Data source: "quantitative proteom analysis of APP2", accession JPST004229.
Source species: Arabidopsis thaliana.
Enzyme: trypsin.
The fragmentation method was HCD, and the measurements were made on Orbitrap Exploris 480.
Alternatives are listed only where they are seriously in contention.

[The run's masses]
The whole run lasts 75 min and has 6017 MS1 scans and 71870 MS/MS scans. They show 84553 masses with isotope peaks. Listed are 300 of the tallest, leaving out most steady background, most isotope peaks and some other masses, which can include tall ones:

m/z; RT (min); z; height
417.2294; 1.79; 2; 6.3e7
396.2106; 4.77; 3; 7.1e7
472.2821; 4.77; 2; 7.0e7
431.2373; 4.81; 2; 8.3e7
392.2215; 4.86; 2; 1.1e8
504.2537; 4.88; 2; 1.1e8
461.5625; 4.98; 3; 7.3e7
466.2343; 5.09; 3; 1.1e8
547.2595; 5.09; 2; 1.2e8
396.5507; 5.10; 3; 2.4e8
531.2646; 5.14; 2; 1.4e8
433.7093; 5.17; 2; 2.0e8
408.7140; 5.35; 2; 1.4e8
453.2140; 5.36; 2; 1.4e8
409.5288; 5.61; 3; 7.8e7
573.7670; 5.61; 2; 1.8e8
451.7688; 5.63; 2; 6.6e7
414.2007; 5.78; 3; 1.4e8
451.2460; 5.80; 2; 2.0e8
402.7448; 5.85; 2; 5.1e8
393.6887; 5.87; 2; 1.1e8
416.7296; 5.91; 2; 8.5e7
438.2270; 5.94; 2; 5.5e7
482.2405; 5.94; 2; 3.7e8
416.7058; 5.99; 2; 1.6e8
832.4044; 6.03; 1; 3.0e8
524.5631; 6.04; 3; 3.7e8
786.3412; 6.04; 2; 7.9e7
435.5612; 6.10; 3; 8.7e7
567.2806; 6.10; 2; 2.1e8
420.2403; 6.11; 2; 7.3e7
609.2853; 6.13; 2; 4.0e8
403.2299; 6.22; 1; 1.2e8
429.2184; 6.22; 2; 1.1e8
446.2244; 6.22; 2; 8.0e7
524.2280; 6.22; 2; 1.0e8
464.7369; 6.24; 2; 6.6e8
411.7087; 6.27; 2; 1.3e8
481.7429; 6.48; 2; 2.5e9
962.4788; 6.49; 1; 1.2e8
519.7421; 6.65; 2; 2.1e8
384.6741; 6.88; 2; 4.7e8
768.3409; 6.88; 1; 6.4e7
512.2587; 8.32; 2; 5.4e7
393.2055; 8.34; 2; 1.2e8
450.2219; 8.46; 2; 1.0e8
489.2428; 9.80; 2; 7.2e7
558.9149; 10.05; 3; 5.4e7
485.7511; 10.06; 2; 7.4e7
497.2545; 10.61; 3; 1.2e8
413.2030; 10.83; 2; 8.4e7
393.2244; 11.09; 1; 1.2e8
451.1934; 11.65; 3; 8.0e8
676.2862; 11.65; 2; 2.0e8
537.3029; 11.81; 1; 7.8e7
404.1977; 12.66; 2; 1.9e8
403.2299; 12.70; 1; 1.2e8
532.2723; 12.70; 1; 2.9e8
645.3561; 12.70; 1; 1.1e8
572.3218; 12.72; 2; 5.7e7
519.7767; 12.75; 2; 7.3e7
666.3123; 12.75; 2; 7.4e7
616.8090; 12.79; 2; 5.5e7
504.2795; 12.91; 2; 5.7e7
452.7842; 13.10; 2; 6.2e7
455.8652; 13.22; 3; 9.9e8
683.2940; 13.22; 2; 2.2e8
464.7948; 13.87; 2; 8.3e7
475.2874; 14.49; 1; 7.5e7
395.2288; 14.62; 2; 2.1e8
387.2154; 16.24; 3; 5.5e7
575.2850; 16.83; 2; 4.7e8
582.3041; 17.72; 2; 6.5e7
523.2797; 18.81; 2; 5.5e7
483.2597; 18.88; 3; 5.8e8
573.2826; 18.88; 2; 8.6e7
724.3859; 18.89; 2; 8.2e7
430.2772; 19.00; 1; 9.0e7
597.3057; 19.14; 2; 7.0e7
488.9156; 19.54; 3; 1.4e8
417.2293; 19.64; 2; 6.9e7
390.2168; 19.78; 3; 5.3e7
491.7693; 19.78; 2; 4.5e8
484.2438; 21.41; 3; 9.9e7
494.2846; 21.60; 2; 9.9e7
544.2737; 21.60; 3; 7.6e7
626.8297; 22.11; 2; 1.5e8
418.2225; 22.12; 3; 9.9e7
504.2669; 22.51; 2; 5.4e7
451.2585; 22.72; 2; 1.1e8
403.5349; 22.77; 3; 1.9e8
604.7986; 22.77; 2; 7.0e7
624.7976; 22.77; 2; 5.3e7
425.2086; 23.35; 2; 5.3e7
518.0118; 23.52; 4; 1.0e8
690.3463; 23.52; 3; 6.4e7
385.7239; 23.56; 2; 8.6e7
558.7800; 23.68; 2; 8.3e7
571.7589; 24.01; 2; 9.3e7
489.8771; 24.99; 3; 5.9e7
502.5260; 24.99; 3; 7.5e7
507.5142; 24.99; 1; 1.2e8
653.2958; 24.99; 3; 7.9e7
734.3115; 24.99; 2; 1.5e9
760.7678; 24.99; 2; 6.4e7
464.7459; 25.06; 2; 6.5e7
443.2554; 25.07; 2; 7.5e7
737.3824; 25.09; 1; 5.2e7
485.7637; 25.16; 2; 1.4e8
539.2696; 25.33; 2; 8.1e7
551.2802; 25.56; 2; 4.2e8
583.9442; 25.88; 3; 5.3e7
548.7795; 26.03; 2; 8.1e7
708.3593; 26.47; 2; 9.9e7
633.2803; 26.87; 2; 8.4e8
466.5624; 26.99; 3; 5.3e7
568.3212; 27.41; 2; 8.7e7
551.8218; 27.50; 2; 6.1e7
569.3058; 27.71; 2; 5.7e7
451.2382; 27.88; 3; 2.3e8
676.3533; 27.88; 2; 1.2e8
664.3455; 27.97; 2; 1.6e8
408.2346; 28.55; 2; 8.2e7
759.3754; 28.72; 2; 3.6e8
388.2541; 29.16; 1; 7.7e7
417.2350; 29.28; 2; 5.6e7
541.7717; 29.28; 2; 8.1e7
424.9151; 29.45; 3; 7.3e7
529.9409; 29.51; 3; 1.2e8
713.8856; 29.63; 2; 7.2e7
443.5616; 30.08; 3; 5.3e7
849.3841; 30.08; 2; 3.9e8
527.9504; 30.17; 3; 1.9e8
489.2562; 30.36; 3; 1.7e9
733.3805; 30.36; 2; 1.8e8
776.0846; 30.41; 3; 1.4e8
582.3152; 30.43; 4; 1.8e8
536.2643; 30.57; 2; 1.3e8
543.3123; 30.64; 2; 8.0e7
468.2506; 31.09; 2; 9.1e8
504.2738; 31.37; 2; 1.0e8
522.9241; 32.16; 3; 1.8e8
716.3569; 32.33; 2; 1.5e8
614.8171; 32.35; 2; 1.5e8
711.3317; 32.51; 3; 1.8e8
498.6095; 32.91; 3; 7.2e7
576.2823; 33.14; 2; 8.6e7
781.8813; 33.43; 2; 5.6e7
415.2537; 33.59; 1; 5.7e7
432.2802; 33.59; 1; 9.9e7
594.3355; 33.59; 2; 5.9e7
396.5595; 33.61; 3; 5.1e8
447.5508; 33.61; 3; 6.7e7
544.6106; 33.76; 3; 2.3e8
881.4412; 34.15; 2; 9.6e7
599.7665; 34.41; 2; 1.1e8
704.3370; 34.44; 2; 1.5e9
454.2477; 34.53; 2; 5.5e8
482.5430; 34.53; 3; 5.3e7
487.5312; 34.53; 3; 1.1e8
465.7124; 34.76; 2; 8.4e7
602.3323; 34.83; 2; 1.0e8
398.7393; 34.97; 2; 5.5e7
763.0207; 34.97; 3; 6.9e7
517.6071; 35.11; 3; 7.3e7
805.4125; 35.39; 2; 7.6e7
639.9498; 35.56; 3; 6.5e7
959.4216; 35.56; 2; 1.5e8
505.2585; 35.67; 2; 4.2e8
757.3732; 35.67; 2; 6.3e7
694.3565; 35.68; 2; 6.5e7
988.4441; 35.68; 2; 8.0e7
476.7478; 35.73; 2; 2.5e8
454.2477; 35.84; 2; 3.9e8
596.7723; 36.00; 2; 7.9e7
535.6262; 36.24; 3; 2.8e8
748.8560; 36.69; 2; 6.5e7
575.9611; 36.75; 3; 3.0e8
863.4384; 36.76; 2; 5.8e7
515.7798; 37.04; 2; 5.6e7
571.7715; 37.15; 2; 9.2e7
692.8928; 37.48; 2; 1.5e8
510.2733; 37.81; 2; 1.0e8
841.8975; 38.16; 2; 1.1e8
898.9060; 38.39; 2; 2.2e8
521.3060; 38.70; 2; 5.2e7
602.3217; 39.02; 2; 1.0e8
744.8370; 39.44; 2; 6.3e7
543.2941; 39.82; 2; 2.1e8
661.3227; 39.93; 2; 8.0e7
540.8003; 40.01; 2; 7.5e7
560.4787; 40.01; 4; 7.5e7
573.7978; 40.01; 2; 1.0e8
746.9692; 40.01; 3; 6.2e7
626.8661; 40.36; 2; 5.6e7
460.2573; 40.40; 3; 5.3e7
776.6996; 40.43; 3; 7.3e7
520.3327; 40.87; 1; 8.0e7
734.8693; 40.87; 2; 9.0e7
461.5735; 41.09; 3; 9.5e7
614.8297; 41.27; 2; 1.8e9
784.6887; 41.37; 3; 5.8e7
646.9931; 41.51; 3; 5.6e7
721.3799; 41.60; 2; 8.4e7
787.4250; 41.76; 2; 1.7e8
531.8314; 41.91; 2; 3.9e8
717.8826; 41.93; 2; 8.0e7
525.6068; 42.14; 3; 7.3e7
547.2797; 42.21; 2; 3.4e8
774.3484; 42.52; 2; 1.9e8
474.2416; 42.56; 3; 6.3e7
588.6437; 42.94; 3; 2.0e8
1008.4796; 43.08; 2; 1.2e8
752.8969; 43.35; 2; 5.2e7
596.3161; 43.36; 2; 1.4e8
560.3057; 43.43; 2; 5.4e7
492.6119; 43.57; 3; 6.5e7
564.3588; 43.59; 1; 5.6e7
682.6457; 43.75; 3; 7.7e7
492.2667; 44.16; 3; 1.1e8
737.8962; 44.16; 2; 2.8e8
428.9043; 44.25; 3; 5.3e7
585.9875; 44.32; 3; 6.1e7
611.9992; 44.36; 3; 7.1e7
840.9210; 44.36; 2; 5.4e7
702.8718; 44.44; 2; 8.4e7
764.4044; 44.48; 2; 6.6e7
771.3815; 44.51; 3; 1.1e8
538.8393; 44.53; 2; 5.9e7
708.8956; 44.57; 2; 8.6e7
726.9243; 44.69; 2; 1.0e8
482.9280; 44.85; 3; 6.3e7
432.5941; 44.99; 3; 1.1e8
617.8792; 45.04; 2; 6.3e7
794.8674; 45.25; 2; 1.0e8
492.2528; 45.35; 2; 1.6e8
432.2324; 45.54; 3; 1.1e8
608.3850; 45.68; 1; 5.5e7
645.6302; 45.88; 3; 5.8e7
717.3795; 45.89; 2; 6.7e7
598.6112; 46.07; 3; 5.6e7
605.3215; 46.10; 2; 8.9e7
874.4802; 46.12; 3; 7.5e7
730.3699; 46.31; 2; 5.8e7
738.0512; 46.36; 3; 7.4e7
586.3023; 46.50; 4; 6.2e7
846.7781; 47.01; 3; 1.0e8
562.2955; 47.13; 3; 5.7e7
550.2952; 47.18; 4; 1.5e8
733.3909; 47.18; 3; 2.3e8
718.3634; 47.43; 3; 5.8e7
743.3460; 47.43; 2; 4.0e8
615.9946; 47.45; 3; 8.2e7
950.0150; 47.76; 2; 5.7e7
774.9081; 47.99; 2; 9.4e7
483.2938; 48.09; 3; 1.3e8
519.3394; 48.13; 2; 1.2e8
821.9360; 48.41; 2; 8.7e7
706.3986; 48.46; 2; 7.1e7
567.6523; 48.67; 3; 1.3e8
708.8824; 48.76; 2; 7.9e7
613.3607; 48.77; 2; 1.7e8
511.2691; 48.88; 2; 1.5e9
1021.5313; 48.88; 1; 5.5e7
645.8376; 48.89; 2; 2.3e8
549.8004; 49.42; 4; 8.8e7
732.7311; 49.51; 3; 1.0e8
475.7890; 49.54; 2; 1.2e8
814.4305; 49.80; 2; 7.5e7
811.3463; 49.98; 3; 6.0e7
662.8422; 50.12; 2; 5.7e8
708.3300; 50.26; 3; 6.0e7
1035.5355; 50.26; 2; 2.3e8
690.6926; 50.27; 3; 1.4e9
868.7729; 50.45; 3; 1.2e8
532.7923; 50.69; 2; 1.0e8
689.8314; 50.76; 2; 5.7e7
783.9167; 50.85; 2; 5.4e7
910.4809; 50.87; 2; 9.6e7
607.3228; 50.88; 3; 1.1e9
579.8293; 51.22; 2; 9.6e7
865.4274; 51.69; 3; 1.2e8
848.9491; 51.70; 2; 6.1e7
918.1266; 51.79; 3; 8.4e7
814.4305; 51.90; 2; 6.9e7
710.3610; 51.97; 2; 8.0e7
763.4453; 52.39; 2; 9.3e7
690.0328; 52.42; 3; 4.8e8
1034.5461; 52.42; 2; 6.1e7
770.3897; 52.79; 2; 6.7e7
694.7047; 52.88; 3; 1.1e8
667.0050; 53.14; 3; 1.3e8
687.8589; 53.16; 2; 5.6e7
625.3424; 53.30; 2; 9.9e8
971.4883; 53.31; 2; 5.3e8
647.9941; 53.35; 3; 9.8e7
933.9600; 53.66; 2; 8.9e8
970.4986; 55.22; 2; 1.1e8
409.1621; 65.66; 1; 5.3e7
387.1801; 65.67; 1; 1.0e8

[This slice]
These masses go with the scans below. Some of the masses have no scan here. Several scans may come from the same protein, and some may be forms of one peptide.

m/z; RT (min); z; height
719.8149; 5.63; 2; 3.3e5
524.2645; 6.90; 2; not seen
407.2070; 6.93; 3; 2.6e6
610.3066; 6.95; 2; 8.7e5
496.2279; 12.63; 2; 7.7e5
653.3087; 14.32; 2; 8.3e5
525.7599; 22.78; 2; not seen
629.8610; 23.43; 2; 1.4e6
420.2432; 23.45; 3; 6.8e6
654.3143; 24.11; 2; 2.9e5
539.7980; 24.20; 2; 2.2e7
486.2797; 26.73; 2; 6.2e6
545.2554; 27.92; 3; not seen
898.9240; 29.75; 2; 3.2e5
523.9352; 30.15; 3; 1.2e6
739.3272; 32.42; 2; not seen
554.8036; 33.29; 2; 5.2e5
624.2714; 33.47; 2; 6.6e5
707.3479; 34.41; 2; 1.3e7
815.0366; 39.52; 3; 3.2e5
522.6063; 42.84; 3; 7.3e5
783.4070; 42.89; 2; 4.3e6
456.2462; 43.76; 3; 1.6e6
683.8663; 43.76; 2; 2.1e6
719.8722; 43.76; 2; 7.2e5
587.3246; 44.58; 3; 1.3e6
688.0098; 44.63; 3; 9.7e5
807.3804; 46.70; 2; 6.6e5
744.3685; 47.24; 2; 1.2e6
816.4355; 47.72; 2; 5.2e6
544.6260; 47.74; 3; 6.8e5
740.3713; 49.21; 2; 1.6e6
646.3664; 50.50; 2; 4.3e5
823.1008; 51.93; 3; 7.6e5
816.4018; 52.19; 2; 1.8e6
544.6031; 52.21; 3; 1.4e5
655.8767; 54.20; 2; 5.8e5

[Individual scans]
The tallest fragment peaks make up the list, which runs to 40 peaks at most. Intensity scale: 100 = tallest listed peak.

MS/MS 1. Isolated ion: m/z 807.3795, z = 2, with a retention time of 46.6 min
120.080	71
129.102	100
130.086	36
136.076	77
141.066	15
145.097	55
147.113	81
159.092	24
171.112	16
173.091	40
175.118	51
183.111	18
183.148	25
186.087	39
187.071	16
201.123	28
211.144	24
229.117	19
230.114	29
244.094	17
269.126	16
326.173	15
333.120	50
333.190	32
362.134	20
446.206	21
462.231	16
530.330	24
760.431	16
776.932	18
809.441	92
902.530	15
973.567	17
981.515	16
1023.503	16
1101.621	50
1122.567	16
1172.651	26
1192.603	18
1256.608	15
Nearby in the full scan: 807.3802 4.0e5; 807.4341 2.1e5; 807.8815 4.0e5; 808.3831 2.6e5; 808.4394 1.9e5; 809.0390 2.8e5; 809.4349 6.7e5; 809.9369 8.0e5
Explained peaks: 147.113: y1; 333.190: y2; 462.231: y3; 173.091: b2; 230.114: b3; 129.102: y1-18; 130.086: y1-17; 145.097: a2; 244.094: internal-GEG; 136.076: Y immonium; 159.092: W immonium
Proposed peptides:
1. TAGEGAM[+15.9949]EYLIEWK	0.90

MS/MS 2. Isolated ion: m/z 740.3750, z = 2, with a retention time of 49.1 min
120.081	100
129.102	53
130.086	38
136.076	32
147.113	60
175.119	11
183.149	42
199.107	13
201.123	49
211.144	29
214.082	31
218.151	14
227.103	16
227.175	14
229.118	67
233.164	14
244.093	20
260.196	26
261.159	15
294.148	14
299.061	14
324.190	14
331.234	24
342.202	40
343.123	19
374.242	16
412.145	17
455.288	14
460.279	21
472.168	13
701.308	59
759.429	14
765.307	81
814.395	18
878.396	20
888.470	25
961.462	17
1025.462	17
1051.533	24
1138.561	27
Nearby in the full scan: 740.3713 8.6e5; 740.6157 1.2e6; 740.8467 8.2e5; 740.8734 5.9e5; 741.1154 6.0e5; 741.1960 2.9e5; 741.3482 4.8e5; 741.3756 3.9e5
Explained peaks: 147.113: y1; 294.148: y2; 765.307: y7; 878.396: y8; 1025.462: y9; 229.118: b2; 342.202: b3; 455.288: b4; 129.102: y1-18; 130.086: y1-17; 701.308: y7-64; 814.395: y8-64; 961.462: y9-64; 324.190: b3-18; 201.123: a2; 183.149: internal-LP-28; 211.144: internal-LP; 227.175: internal-IL; 233.164: internal-LF-28; 261.159: internal-LF; 374.242: internal-ILF; 472.168: internal-PSGDD; 120.081: F immonium
Proposed peptides:
1. EVILFLPSGDDM[+15.9949]K	0.99

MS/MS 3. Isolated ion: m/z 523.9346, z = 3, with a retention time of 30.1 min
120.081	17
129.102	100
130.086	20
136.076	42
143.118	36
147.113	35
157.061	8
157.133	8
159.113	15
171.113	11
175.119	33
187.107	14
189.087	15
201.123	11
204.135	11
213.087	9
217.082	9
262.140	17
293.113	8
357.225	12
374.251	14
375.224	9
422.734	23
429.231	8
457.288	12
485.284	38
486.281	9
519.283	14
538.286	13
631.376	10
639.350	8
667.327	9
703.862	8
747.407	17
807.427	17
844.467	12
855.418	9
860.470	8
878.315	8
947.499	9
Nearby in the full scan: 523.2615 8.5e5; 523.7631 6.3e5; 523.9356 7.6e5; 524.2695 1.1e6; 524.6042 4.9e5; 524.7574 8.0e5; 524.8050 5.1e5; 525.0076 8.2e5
Explained peaks: 147.113: y1; 262.140: y2; 375.224: y3; 538.286: y4; 667.327: y5; 357.225: b3; 485.284: b4; 639.350: b6; 129.102: y1-18; 130.086: y1-17; 457.288: a4; 136.076: Y immonium
Proposed peptides:
1. RLSQPGTYEYLDK	0.99

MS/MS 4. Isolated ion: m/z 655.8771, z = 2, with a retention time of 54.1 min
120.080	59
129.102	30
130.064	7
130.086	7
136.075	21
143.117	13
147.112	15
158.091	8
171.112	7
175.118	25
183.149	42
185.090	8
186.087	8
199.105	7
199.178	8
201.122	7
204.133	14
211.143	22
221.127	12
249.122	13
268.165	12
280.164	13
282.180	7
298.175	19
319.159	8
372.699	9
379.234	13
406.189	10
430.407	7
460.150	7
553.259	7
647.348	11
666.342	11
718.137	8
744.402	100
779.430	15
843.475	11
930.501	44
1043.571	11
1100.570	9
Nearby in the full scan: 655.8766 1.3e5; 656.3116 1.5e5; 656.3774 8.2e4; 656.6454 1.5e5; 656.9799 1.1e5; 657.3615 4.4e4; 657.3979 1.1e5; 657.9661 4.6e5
Explained peaks: 175.118: y1; 647.348: y5; 744.402: y6; 372.699: y6(2+); 843.475: y7; 930.501: y8; 1043.571: y9; 171.112: b2; 268.165: b3; 158.091: y1-17; 143.117: a2; 183.149: internal-LP-28; 201.122: internal-LS; 211.143: internal-LP; 280.164: internal-PLS-18; 298.175: internal-PLS; 120.080: F immonium
Proposed peptides:
1. GLPLSVPPFLDR	0.99

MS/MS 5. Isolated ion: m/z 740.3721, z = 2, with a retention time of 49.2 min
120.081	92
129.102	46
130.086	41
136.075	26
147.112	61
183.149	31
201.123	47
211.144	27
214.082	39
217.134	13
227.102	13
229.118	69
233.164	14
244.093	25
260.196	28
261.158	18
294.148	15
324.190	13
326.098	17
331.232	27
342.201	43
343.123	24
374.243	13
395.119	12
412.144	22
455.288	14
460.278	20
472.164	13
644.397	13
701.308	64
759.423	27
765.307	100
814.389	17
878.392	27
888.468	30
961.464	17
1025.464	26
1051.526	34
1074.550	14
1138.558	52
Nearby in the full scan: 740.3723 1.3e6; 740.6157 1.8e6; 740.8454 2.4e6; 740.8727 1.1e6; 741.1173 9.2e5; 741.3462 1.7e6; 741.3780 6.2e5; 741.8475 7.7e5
The same precursor as scan 2 and at about the same time. Recurring here: scan 2's b2, b3, b4, y1, y2, y7, y8 and y9.
Explained peaks: 147.112: y1; 294.148: y2; 765.307: y7; 878.392: y8; 1025.464: y9; 1138.558: y10; 229.118: b2; 342.201: b3; 455.288: b4; 129.102: y1-18; 130.086: y1-17; 701.308: y7-64; 814.389: y8-64; 961.464: y9-64; 1074.550: y10-64; 324.190: b3-18; 201.123: a2; 183.149: internal-LP-28; 211.144: internal-LP; 233.164: internal-LF-28; 261.158: internal-LF; 374.243: internal-ILF; 472.164: internal-PSGDD; 120.081: F immonium
Proposed peptides:
1. EVILFLPSGDDM[+15.9949]K	0.99

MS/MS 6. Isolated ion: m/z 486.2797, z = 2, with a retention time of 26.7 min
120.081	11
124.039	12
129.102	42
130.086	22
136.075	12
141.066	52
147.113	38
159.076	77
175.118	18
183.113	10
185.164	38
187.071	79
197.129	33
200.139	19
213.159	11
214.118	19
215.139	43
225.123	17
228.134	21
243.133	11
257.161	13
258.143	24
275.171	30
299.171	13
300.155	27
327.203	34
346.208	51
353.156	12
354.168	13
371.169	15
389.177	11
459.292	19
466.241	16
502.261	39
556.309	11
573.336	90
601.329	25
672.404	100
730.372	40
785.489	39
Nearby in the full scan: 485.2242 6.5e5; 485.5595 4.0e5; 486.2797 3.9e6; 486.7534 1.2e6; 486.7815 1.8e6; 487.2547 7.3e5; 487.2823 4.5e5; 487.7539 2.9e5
Explained peaks: 147.113: y1; 275.171: y2; 346.208: y3; 459.292: y4; 573.336: y5; 672.404: y6; 785.489: y7; 187.071: b2; 300.155: b3; 129.102: y1-18; 130.086: y1-17; 257.161: y2-18; 258.143: y2-17; 556.309: y5-17; 159.076: a2; 185.164: internal-IV-28; 200.139: internal-NI-28; 213.159: internal-IV; 214.118: internal-VN; 215.139: internal-EI-28; 225.123: internal-EI-18; 228.134: internal-NI; 243.133: internal-EI; 299.171: internal-NIA; 327.203: internal-IVN
Proposed peptides:
1. GEIVNIAQK	0.99

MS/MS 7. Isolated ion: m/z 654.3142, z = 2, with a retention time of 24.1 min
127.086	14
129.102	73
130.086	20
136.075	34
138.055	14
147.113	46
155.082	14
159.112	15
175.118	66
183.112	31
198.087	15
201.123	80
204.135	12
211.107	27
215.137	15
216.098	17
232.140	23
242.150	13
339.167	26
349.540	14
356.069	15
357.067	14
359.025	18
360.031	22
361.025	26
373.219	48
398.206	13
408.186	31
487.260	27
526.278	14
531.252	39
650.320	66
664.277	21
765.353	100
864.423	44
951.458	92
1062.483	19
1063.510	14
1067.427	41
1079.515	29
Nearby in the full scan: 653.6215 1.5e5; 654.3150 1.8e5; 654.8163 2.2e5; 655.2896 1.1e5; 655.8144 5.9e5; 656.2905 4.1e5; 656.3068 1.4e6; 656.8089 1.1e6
Explained peaks: 175.118: y1; 373.219: y3; 487.260: y4; 650.320: y5; 765.353: y6; 864.423: y7; 951.458: y8; 1079.515: y9; 1062.483: y9-17; 531.252: y9-18(2+); 211.107: b2-18; 339.167: b3-18; 201.123: a2; 198.087: internal-QS-18; 216.098: internal-QS; 136.075: Y immonium
Proposed peptides:
1. EVQSVDYNPTR	0.99

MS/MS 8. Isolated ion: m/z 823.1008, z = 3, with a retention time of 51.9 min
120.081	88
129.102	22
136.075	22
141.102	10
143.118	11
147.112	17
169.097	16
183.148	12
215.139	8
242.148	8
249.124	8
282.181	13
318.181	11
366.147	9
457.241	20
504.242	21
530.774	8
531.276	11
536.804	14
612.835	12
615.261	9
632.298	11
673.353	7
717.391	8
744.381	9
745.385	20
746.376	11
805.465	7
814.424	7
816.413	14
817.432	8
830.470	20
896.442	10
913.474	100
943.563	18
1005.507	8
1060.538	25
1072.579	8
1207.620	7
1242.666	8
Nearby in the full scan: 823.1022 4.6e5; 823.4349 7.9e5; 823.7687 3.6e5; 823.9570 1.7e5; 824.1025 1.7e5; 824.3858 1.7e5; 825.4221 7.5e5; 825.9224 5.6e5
Explained peaks: 147.112: y1; 318.181: y3; 504.242: y5; 632.298: y6; 745.385: y7; 816.413: y8; 913.474: y9; 457.241: y9(2+); 1060.538: y10; 530.774: y10(2+); 1207.620: y11; 717.391: b7; 830.470: b8; 943.563: b9; 536.804: b10(2+); 129.102: y1-18; 615.261: y6-17; 896.442: y9-17; 1242.666: b12-18; 143.118: a2; 817.432: p-17(3+); 141.102: internal-PA-28; 169.097: internal-PA; 242.148: internal-LQ; 249.124: internal-TF; 282.181: internal-PAL; 120.081: F immonium; 136.075: Y immonium
Proposed peptides:
1. LGYSKPALIESTFFPALQGENGK	0.99

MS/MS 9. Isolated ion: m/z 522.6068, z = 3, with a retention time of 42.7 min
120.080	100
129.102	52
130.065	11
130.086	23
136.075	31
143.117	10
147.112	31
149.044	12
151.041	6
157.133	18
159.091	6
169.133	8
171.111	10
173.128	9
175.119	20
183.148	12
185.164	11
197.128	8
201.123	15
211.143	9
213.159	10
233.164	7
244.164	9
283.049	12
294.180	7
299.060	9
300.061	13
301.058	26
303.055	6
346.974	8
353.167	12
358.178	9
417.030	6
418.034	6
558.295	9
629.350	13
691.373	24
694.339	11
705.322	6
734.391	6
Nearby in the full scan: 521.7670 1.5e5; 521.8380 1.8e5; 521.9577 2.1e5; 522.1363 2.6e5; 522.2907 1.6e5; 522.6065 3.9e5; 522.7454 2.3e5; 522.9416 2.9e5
Explained peaks: 147.112: y1; 691.373: y6; 201.123: b2; 558.295: b5; 705.322: b6; 129.102: y1-18; 130.086: y1-17; 173.128: a2; 358.178: internal-M[+15.9949]PI; 120.080: F immonium
Proposed peptides:
1. ISM[+15.9949]PIM[+15.9949]VAPTAFQK	0.90

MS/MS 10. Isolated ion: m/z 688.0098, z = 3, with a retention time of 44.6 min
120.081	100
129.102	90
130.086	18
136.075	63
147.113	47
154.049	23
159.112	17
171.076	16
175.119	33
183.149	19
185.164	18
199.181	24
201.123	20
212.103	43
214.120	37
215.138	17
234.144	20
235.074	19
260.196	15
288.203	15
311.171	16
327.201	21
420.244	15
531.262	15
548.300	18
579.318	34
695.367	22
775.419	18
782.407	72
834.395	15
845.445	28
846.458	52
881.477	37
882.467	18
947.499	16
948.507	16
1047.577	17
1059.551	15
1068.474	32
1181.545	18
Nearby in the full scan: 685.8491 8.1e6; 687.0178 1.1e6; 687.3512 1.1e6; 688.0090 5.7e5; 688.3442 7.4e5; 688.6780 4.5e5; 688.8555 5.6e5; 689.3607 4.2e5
Explained peaks: 147.113: y1; 234.144: y2; 420.244: y4; 548.300: y5; 695.367: y6; 782.407: y7; 881.477: y8; 235.074: b2; 1068.474: b10; 1181.545: b11; 129.102: y1-18; 130.086: y1-17; 1047.577: y10-18; 171.076: b2-64; 120.081: F immonium; 136.075: Y immonium
Proposed peptides:
1. SM[+15.9949]GYGEKDLALVSFQSVSK	0.99

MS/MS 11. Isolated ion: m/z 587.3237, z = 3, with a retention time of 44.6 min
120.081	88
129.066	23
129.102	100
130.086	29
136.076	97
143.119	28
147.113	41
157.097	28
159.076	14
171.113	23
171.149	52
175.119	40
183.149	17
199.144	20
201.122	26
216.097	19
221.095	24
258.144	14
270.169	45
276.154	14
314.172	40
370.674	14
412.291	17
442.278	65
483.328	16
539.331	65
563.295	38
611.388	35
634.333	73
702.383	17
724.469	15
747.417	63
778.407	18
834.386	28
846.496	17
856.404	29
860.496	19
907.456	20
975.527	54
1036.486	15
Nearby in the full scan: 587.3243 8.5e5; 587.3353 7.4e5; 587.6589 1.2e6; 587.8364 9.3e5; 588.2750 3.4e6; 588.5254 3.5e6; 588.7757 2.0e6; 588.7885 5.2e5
Explained peaks: 147.113: y1; 276.154: y2; 778.407: y7; 907.456: y8; 1036.486: y9; 412.291: b4; 483.328: b5; 611.388: b6; 724.469: b7; 129.102: y1-18; 130.086: y1-17; 258.144: y2-18; 120.081: F immonium
Proposed peptides:
1. KAVIAQLEEGNAFLEK	0.99
Another precursor seems to contribute: VVDLLAPYQR, 2+, precursor 587.34. Ions: 175.119: y1; 199.144: b2; 314.172: b3; 563.295: y4; 634.333: y5; 747.417: y6; 860.496: y7; 975.527: y8

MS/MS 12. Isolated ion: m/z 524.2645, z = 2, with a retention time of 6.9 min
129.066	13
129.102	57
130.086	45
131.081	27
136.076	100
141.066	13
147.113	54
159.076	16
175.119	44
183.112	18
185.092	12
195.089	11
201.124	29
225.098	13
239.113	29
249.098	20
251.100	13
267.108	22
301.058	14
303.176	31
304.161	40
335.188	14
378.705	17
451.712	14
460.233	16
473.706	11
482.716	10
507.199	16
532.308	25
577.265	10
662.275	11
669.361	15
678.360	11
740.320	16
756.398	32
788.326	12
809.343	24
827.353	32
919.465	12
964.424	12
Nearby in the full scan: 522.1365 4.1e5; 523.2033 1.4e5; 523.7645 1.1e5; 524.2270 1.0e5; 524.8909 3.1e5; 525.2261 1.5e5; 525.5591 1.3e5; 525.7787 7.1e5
Explained peaks: 147.113: y1; 532.308: y5; 669.361: y6; 335.188: y6(2+); 756.398: y7; 378.705: y7(2+); 919.465: y8; 460.233: y8(2+); 129.066: b2; 788.326: b8; 129.102: y1-18; 130.086: y1-17; 136.076: Y immonium
Proposed peptides:
1. GAYSHSQGIK	0.99

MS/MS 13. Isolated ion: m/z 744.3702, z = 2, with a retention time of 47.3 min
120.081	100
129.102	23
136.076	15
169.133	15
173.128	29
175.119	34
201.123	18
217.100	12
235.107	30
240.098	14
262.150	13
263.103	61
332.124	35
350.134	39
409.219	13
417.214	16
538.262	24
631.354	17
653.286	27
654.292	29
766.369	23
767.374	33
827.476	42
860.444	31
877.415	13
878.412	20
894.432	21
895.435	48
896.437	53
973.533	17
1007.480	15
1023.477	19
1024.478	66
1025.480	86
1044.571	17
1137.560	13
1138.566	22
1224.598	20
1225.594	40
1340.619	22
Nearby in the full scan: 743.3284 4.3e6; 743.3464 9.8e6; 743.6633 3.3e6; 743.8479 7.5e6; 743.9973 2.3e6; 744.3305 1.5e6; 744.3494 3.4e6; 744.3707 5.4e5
Explained peaks: 175.119: y1; 860.444: y7; 973.533: y8; 1044.571: y9
Proposed peptides:
1. ADEQALSQLLEDR	0.90
Another precursor seems to contribute: FDSLEQLDEFSR, 2+, precursor 743.35. Ions: 262.150: y2; 263.103: b2; 350.134: b3; 409.219: y3; 538.262: y4; 653.286: y5; 766.369: y6; 894.432: y7; 1023.477: y8

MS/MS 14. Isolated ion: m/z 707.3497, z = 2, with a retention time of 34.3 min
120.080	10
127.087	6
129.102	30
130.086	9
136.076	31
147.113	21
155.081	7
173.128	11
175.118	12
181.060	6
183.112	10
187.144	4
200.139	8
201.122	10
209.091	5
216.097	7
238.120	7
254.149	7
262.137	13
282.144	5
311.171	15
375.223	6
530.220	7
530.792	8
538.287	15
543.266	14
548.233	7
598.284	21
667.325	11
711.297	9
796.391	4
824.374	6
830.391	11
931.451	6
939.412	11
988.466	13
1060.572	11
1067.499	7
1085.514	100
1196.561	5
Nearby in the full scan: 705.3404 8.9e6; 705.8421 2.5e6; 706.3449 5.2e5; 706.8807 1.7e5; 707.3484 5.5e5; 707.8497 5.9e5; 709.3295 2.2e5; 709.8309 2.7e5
Against scan 3, this peptide measures about 156.10 Da lighter. Recurring here: scan 3's y1, y2, y3, y4 and y5. Shifted by that mass: that scan's b3 to 201.122 (b2 here).
Explained peaks: 147.113: y1; 262.137: y2; 375.223: y3; 538.287: y4; 667.325: y5; 830.391: y6; 931.451: y7; 988.466: y8; 1085.514: y9; 543.266: y9(2+); 201.122: b2; 129.102: y1-18; 130.086: y1-17; 1067.499: y9-18; 1196.561: y10-17; 598.284: y10-18(2+); 183.112: b2-18; 311.171: b3-18; 173.128: a2; 127.087: internal-PG-28; 155.081: internal-PG; 216.097: internal-SQ; 548.233: internal-PGTYE; 711.297: internal-PGTYEY; 136.076: Y immonium
Proposed peptides:
1. LSQPGTYEYLDK	0.99

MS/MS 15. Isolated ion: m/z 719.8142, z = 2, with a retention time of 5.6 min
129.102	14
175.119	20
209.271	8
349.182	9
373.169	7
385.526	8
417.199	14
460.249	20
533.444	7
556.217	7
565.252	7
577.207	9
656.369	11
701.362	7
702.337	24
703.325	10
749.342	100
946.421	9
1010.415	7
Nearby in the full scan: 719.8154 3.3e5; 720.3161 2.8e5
Explained peaks: 175.119: y1; 349.182: y3; 565.252: y5; 749.342: y7; 1010.415: y9; 946.421: y9-64
Proposed peptides:
1. LSNNNM[+15.9949]PSSESSR	0.90

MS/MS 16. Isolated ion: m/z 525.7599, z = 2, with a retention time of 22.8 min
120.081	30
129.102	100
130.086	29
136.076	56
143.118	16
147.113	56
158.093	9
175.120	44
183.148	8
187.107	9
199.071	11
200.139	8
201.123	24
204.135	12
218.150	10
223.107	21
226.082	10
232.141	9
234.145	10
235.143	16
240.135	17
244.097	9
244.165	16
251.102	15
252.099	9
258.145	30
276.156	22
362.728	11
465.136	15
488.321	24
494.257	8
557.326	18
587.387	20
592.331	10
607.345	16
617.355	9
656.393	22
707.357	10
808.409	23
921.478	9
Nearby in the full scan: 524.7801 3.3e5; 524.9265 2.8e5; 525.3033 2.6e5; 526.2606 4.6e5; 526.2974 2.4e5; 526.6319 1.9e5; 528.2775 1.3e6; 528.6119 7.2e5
Explained peaks: 147.113: y1; 234.145: y2; 494.257: y4; 607.345: y5; 921.478: y8; 244.097: b2; 129.102: y1-18; 130.086: y1-17; 226.082: b2-18
Proposed peptides:
1. ENAELM[+15.9949]ISK	0.99
Another precursor seems to contribute: KTVEVVLTDTSEKK, 3+, precursor 526.30. Ions: 557.326: b5; 592.331: y5; 656.393: b6; 707.357: y6; 808.409: y7

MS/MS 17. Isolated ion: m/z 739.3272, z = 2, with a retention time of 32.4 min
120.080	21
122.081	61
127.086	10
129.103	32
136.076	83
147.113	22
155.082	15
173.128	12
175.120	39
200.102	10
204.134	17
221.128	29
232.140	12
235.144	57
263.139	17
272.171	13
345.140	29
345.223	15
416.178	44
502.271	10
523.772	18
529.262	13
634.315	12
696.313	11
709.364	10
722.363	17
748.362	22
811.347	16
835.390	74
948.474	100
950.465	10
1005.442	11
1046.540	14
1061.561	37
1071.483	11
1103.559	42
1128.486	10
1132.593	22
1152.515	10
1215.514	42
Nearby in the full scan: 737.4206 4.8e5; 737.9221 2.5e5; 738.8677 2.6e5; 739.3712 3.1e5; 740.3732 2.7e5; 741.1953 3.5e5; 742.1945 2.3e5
Explained peaks: 147.113: y1; 696.313: y6; 811.347: y7; 1128.486: y10; 1215.514: y11; 263.139: b2; 129.103: y1-18; 235.144: a2; 120.080: F immonium; 136.076: Y immonium
Proposed peptides:
1. YVSGPYDSEEGFK	0.99
Another precursor seems to contribute: TDQAILSNSSDLGR, 2+, precursor 738.87. Ions: 175.120: y1; 232.140: y2; 345.140: b3; 345.223: y3; 416.178: b4; 529.262: b5; 634.315: y6; 748.362: y7; 835.390: y8; 948.474: y9; 1061.561: y10; 1132.593: y11

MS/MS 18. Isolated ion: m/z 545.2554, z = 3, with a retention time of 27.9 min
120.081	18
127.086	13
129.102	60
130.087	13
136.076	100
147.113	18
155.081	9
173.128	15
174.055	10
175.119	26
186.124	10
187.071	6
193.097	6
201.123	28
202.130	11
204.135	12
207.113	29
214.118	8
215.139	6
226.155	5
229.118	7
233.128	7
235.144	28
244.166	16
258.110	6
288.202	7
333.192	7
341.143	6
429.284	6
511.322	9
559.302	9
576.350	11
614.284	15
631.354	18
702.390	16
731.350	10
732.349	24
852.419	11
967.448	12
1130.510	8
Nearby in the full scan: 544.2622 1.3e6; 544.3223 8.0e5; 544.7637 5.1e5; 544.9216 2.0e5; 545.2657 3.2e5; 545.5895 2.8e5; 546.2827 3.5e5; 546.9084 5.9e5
Explained peaks: 175.119: y1; 852.419: y7; 967.448: y8; 1130.510: y9; 614.284: y10(2+); 235.144: a2; 333.192: internal-GFK; 120.081: F immonium; 136.076: Y immonium
Proposed peptides:
1. YVSGPYDSEEGFKR	0.90

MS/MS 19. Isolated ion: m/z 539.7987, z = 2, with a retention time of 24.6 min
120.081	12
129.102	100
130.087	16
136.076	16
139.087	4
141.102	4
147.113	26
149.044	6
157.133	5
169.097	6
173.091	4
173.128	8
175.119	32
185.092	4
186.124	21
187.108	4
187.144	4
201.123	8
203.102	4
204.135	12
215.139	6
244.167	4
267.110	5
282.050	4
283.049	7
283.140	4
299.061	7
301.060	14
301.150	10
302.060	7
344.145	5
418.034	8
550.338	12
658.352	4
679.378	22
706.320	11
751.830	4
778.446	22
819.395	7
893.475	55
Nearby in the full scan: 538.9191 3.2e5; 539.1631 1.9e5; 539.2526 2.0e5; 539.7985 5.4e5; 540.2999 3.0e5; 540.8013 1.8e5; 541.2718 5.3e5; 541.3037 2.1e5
Explained peaks: 175.119: y1; 550.338: y4; 679.378: y5; 778.446: y6; 893.475: y7; 186.124: b2; 301.150: b3; 169.097: b2-17; 283.140: b3-18; 344.145: internal-DVE; 136.076: Y immonium
Proposed peptides:
1. GKDVEYLVR	0.99

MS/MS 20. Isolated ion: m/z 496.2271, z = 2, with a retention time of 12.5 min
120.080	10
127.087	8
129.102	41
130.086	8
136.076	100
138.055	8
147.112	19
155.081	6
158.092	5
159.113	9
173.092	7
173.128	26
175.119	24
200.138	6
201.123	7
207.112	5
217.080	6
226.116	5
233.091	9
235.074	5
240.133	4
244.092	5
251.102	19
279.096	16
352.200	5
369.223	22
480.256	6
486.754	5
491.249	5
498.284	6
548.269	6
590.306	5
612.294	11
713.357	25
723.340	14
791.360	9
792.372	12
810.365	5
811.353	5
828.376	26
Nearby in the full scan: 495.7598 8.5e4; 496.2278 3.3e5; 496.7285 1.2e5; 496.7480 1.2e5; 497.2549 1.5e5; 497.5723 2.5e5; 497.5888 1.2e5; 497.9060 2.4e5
Explained peaks: 175.119: y1; 369.223: y3; 713.357: y6; 828.376: y7; 279.096: b2; 158.092: y1-17; 352.200: y3-17; 480.256: y4-17; 810.365: y7-18; 811.353: y7-17; 251.102: a2; 217.080: internal-DT; 226.116: internal-QP; 244.092: internal-DQ; 136.076: Y immonium
Proposed peptides:
1. YDTDQPPR	0.95

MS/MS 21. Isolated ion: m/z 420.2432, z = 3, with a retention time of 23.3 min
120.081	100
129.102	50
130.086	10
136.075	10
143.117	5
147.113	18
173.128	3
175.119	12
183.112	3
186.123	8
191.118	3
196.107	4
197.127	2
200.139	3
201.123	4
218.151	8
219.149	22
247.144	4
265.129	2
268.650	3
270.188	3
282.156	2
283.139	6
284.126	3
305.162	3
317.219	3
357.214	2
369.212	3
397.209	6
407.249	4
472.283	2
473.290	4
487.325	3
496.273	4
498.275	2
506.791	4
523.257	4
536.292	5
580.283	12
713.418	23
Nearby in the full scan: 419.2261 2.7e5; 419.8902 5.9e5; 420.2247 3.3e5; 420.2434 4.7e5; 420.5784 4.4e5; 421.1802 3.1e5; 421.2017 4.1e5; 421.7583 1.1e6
Explained peaks: 147.113: y1; 218.151: y2; 317.219: y3; 487.325: y5; 713.418: y7; 357.214: y7(2+); 506.791: y10(2+); 247.144: b2; 129.102: y1-18; 130.086: y1-17; 200.139: y2-18; 201.123: y2-17; 498.275: y10-17(2+); 219.149: a2; 186.123: internal-GK; 284.126: internal-PEG; 397.209: internal-PEGI; 496.273: internal-PEGIV; 120.081: F immonium
Proposed peptides:
1. FVNGKPEGIVAK	0.99

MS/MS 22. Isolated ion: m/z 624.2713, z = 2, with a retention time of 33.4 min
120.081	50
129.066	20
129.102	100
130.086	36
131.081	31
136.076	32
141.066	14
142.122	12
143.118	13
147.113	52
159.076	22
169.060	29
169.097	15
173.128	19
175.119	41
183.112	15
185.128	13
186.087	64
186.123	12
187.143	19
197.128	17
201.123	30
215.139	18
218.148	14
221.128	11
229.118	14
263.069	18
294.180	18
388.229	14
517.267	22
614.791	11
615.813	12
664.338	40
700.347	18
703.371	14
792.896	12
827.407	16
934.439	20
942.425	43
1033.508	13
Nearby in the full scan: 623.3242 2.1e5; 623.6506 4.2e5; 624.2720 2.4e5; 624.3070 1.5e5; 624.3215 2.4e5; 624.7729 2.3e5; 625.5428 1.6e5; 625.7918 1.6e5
Explained peaks: 175.119: y1; 388.229: y3; 517.267: y4; 664.338: y5; 827.407: y6; 942.425: y7; 159.076: b2; 141.066: b2-18; 131.081: a2; 120.081: F immonium; 136.076: Y immonium
Proposed peptides:
1. SAM[+15.9949]DYFEVNR	0.99

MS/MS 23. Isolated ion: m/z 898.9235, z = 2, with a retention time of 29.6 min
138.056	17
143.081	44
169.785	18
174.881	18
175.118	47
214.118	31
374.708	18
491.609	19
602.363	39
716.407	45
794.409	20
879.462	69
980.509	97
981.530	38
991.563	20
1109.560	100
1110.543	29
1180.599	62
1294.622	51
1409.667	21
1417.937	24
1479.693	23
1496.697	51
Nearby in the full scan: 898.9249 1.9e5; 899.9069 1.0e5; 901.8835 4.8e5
Explained peaks: 175.118: y1; 602.363: y5; 716.407: y6; 879.462: y7; 980.509: y8; 1109.560: y9; 1180.599: y10; 1294.622: y11; 1409.667: y12; 1496.697: y13; 143.081: b2; 214.118: b3; 1479.693: y13-17
Proposed peptides:
1. AAASSDNAETYNSNIIR	0.99

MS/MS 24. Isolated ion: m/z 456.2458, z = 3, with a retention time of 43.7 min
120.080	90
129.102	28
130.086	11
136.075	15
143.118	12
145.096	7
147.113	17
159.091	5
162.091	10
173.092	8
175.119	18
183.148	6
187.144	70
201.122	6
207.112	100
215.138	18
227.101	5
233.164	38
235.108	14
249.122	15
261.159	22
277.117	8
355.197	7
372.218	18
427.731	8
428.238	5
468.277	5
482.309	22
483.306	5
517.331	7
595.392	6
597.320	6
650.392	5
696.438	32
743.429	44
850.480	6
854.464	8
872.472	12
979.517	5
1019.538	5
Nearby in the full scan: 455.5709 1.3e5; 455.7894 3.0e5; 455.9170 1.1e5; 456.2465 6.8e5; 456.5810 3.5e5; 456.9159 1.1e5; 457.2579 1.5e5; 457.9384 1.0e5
Explained peaks: 147.113: y1; 517.331: y4; 743.429: y6; 372.218: y6(2+); 872.472: y7; 1019.538: y8; 235.108: b2; 129.102: y1-18; 130.086: y1-17; 854.464: y7-18; 427.731: y7-18(2+); 207.112: a2; 227.101: internal-EP; 233.164: internal-FL-28; 249.122: internal-FE-28; 261.159: internal-FL; 277.117: internal-FE; 355.197: internal-PEK; 468.277: internal-PEKL; 597.320: internal-PEKLE; 120.080: F immonium
Proposed peptides:
1. SFLFEPEKLEK	0.99

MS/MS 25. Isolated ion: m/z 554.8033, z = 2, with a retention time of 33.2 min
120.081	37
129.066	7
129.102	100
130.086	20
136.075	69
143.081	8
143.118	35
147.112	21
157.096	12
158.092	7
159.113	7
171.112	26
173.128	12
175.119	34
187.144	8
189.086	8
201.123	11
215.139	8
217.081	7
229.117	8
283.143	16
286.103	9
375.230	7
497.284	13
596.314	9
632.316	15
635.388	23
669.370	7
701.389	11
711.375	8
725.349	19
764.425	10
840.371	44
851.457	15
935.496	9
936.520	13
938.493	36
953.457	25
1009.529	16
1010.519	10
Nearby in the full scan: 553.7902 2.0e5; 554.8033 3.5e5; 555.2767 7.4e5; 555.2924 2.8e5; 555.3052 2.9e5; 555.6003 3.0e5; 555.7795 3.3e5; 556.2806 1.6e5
Explained peaks: 175.119: y1; 375.230: y3; 635.388: y5; 764.425: y6; 851.457: y7; 938.493: y8; 1009.529: y9; 171.112: b2; 158.092: y1-17; 143.118: a2; 120.081: F immonium
Proposed peptides:
1. VASSEFIVTR	0.99

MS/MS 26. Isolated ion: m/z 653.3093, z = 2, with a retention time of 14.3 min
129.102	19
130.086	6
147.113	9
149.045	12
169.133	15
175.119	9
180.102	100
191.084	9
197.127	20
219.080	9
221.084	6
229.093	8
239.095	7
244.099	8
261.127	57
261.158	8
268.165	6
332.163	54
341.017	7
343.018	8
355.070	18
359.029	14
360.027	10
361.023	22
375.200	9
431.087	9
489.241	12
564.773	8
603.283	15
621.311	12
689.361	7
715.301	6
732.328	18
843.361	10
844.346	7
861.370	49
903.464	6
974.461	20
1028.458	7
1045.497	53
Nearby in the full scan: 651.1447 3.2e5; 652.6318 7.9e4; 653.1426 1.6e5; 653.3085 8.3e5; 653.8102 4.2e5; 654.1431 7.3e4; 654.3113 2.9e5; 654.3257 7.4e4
Explained peaks: 147.113: y1; 261.158: y2; 375.200: y3; 489.241: y4; 603.283: y5; 732.328: y6; 861.370: y7; 974.461: y8; 1045.497: y9; 261.127: b2; 332.163: b3; 129.102: y1-18; 130.086: y1-17; 715.301: y6-17; 843.361: y7-18; 844.346: y7-17; 1028.458: y9-17; 197.127: b2-64; 268.165: b3-64; 621.311: p-64(2+); 191.084: internal-M[+15.9949]A-28; 219.080: internal-M[+15.9949]A; 229.093: internal-NN
Proposed peptides:
1. IM[+15.9949]AIEENNNNK	0.99

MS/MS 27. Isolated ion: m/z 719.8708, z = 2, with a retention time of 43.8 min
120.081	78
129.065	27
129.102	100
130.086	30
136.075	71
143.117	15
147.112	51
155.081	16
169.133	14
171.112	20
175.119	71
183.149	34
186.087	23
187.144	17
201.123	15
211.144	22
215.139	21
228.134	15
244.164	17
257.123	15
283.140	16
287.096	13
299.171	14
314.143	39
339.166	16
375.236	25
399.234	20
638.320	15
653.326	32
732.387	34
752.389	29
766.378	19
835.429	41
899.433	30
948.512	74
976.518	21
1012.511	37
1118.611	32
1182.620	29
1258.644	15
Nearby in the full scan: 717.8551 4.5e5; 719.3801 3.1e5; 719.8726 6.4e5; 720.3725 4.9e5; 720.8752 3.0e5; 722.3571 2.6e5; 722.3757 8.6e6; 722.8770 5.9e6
Explained peaks: 175.119: y1; 375.236: y3; 653.326: y5; 752.389: y6; 899.433: y7; 1012.511: y8; 1182.620: y10; 129.065: b2; 257.123: b3; 314.143: b4; 835.429: y7-64; 948.512: y8-64; 299.171: internal-QGI; 136.075: Y immonium
Proposed peptides:
1. GAQGIIM[+15.9949]VYDVTR	0.99

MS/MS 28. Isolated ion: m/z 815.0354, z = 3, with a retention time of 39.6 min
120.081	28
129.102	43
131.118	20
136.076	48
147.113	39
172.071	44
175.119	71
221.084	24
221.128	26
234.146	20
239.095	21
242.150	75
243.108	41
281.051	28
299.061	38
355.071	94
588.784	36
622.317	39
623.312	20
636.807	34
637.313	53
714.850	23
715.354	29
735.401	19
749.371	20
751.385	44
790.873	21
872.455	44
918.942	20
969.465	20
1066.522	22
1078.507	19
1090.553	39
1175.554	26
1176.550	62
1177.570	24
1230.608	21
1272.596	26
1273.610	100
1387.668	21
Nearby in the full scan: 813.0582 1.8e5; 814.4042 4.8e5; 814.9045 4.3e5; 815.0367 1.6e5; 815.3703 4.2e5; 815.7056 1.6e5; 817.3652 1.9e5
Explained peaks: 175.119: y1; 622.317: y6; 735.401: y7; 872.455: y8; 1090.553: y10; 790.873: y15(2+); 172.071: b2; 243.108: b3; 120.081: F immonium
Proposed peptides:
1. GNAEATGDFSGM[+15.9949]AQAFHISSTTAR	0.90

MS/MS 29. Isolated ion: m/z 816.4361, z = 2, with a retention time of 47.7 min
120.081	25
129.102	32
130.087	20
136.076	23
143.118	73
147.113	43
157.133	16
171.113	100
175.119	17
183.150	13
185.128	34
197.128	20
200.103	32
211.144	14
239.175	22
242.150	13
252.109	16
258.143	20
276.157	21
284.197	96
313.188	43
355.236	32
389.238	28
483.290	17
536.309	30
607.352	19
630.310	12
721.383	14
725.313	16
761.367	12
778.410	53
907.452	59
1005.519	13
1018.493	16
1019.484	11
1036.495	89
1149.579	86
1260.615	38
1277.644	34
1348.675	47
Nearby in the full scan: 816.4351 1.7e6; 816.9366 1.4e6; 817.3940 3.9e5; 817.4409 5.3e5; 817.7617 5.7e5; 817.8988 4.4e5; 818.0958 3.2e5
Relative to scan 11, the neutral mass is about 128.09 Da lighter. The peaks in common include scan 11's y1, y2, y7, y8 and y9. Moved by the same mass: that scan's b4 to 284.197 (b3 here), b5 to 355.236 (b4 here), b6 to 483.290 (b5 here).
Explained peaks: 147.113: y1; 276.157: y2; 389.238: y3; 536.309: y4; 721.383: y6; 778.410: y7; 907.452: y8; 1036.495: y9; 1149.579: y10; 1277.644: y11; 1348.675: y12; 171.113: b2; 284.197: b3; 355.236: b4; 483.290: b5; 129.102: y1-18; 130.087: y1-17; 258.143: y2-18; 1018.493: y9-18; 1260.615: y11-17; 143.118: a2; 157.133: internal-IA-28; 185.128: internal-IA; 200.103: internal-AQ; 242.150: internal-QL; 313.188: internal-IAQ; 120.081: F immonium
Proposed peptides:
1. AVIAQLEEGNAFLEK	0.99

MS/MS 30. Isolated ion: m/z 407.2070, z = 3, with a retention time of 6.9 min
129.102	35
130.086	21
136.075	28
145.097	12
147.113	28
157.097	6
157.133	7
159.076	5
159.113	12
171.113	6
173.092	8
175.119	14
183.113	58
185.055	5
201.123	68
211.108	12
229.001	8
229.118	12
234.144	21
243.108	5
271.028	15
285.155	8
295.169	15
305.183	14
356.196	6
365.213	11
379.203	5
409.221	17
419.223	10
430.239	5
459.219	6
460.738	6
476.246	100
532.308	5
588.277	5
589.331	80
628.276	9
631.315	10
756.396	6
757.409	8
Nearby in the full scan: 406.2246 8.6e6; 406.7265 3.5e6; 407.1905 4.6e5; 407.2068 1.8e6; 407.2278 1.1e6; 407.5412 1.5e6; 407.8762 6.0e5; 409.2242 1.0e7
Against scan 12, the neutral mass is about 172.08 Da heavier. Shared peaks include scan 12's y1, y5 and y7.
Explained peaks: 147.113: y1; 159.113: y3(2+); 532.308: y5; 756.396: y7; 173.092: b2; 129.102: y1-18; 130.086: y1-17; 145.097: a2; 136.075: Y immonium
Proposed peptides:
1. ATGAYSHSQGIK	0.90

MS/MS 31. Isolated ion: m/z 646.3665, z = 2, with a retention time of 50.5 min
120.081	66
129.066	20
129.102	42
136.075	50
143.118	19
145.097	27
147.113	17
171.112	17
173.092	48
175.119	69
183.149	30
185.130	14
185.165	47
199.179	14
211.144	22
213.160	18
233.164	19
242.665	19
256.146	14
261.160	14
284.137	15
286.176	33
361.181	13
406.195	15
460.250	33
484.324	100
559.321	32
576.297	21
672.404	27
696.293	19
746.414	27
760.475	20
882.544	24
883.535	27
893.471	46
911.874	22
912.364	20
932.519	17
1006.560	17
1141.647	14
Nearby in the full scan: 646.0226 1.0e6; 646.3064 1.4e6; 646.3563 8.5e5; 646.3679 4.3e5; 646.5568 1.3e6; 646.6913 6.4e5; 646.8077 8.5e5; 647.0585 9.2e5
Explained peaks: 147.113: y1; 406.195: y4; 576.297: y6; 893.471: y9; 1006.560: y10; 173.092: b2; 286.176: b3; 129.102: y1-18; 145.097: a2; 120.081: F immonium
Proposed peptides:
1. TALLFVAGLGSDK	0.99
Another precursor seems to contribute: VLPWDGKEEPLLVVADR, 3+, precursor 646.02. Ions: 175.119: y1; 213.160: b2; 361.181: y3; 460.250: y4; 559.321: y5; 672.404: y6; 882.544: y8

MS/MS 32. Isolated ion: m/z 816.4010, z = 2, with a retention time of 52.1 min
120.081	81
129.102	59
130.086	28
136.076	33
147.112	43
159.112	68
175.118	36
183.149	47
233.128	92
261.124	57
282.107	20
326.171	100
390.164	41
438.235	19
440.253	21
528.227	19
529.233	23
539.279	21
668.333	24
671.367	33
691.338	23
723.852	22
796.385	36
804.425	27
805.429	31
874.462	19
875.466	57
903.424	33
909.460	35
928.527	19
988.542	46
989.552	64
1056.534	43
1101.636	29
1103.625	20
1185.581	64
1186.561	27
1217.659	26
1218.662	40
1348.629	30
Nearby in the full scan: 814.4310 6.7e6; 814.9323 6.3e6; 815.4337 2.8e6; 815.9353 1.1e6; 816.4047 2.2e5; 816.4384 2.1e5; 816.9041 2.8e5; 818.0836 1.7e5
Explained peaks: 147.112: y1; 438.235: y4; 539.279: y5; 668.333: y6; 796.385: y7; 909.460: y8; 1056.534: y9; 1185.581: y10; 1348.629: y11; 129.102: y1-18; 130.086: y1-17; 159.112: a2; 390.164: internal-PYE; 120.081: F immonium; 136.076: Y immonium
Proposed peptides:
1. SVPYEFLQETFGSK	0.99

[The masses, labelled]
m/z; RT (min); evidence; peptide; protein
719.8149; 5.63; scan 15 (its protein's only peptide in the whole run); LSNNNM[+15.9949]PSSESSR; SLH domain-containing protein (Q9FHB9) (rests on one peptide)
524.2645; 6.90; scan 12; GAYSHSQGIK; ALAAT1 (or a close relative)
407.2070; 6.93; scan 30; ATGAYSHSQGIK; ALAAT1 (or a close relative)
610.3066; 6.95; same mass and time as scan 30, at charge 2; ATGAYSHSQGIK; ALAAT1 (or a close relative)
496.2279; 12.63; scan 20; YDTDQPPR; MJC20.7
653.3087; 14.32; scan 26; IM[+15.9949]AIEENNNNK; glutamate-1-semialdehyde 2,1-aminomutase (A0A7G2ESI9)
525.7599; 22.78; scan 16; ENAELM[+15.9949]ISK; SGPP
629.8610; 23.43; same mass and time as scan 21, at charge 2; FVNGKPEGIVAK; PSB28
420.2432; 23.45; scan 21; FVNGKPEGIVAK; PSB28
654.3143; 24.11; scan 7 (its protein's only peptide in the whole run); EVQSVDYNPTR; PEX7 (rests on one peptide)
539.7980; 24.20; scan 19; GKDVEYLVR; CAO
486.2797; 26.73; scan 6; GEIVNIAQK; ALAAT1 (or a close relative)
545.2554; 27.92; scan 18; YVSGPYDSEEGFKR; G6PD5
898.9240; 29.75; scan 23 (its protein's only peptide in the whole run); AAASSDNAETYNSNIIR; At5g56590 (rests on one peptide)
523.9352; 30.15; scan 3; RLSQPGTYEYLDK; glutamate-1-semialdehyde 2,1-aminomutase (A0A7G2ESI9)
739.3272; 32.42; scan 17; YVSGPYDSEEGFK; G6PD5
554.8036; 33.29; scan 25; VASSEFIVTR; glutamate-1-semialdehyde 2,1-aminomutase (A0A7G2ESI9)
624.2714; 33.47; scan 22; SAM[+15.9949]DYFEVNR; glutamate-1-semialdehyde 2,1-aminomutase (A0A7G2ESI9)
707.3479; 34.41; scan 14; LSQPGTYEYLDK; glutamate-1-semialdehyde 2,1-aminomutase (A0A7G2ESI9)
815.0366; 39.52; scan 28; GNAEATGDFSGM[+15.9949]AQAFHISSTTAR; PHT2-1
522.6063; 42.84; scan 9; ISM[+15.9949]PIM[+15.9949]VAPTAFQK; GLO2
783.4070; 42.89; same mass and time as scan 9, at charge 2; ISM[+15.9949]PIM[+15.9949]VAPTAFQK; GLO2
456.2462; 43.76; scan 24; SFLFEPEKLEK; glutamate-1-semialdehyde 2,1-aminomutase (A0A7G2ESI9)
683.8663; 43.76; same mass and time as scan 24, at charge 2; SFLFEPEKLEK; glutamate-1-semialdehyde 2,1-aminomutase (A0A7G2ESI9)
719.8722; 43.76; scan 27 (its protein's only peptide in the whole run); GAQGIIM[+15.9949]VYDVTR; RABC1 (rests on one peptide)
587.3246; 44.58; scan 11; KAVIAQLEEGNAFLEK; GSTU17
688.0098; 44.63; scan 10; SM[+15.9949]GYGEKDLALVSFQSVSK; ALAAT1
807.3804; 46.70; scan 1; TAGEGAM[+15.9949]EYLIEWK; CAO
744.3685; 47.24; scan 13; ADEQALSQLLEDR; CAO
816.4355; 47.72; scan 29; AVIAQLEEGNAFLEK; GSTU17
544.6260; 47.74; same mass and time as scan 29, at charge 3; AVIAQLEEGNAFLEK; GSTU17
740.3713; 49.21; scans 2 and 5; EVILFLPSGDDM[+15.9949]K; glutamate-1-semialdehyde 2,1-aminomutase (A0A7G2ESI9)
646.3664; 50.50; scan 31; TALLFVAGLGSDK; CAO
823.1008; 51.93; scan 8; LGYSKPALIESTFFPALQGENGK; At3g04600
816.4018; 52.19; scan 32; SVPYEFLQETFGSK; GSTU17
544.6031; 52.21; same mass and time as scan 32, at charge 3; SVPYEFLQETFGSK; GSTU17
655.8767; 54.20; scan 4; GLPLSVPPFLDR; glutamate-1-semialdehyde 2,1-aminomutase (A0A7G2ESI9)

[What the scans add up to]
- Scans 1, 13, 19 and 31: 4 peptides of Signal recognition particle 43 kDa protein, chloroplastic (CAO, O22265). These scans cover residues 94-107, 139-151, 162-174 and 282-290 of its 373 residues.
- Scans 2, 3, 4, 5, 14, 22, 24, 25 and 26: 8 peptides of glutamate-1-semialdehyde 2,1-aminomutase (AT9943_LOCUS13094, A0A7G2ESI9). These scans cover residues 2-11, 182-193, 233-243, 246-256, 346-355, 396-408 and 815-827 of its 926 residues.
- Scans 6, 10, 12 and 30: 4 peptides of Alanine aminotransferase 1, mitochondrial (ALAAT1, F4I7I0). These scans cover residues 84-92, 169-180 and 342-360 of its 543 residues. 3 of the peptides could also come from a close relative.
- Scans 11, 29 and 32: 3 peptides of Glutathione S-transferase U17 (GSTU17, Q9FUS8). These scans cover residues 28-41 and 125-140 of its 227 residues.
- Scans 17 and 18: 2 peptides of Glucose-6-phosphate 1-dehydrogenase 5, cytoplasmic (G6PD5, Q9LK23). These scans cover residues 111-124 of its 516 residues.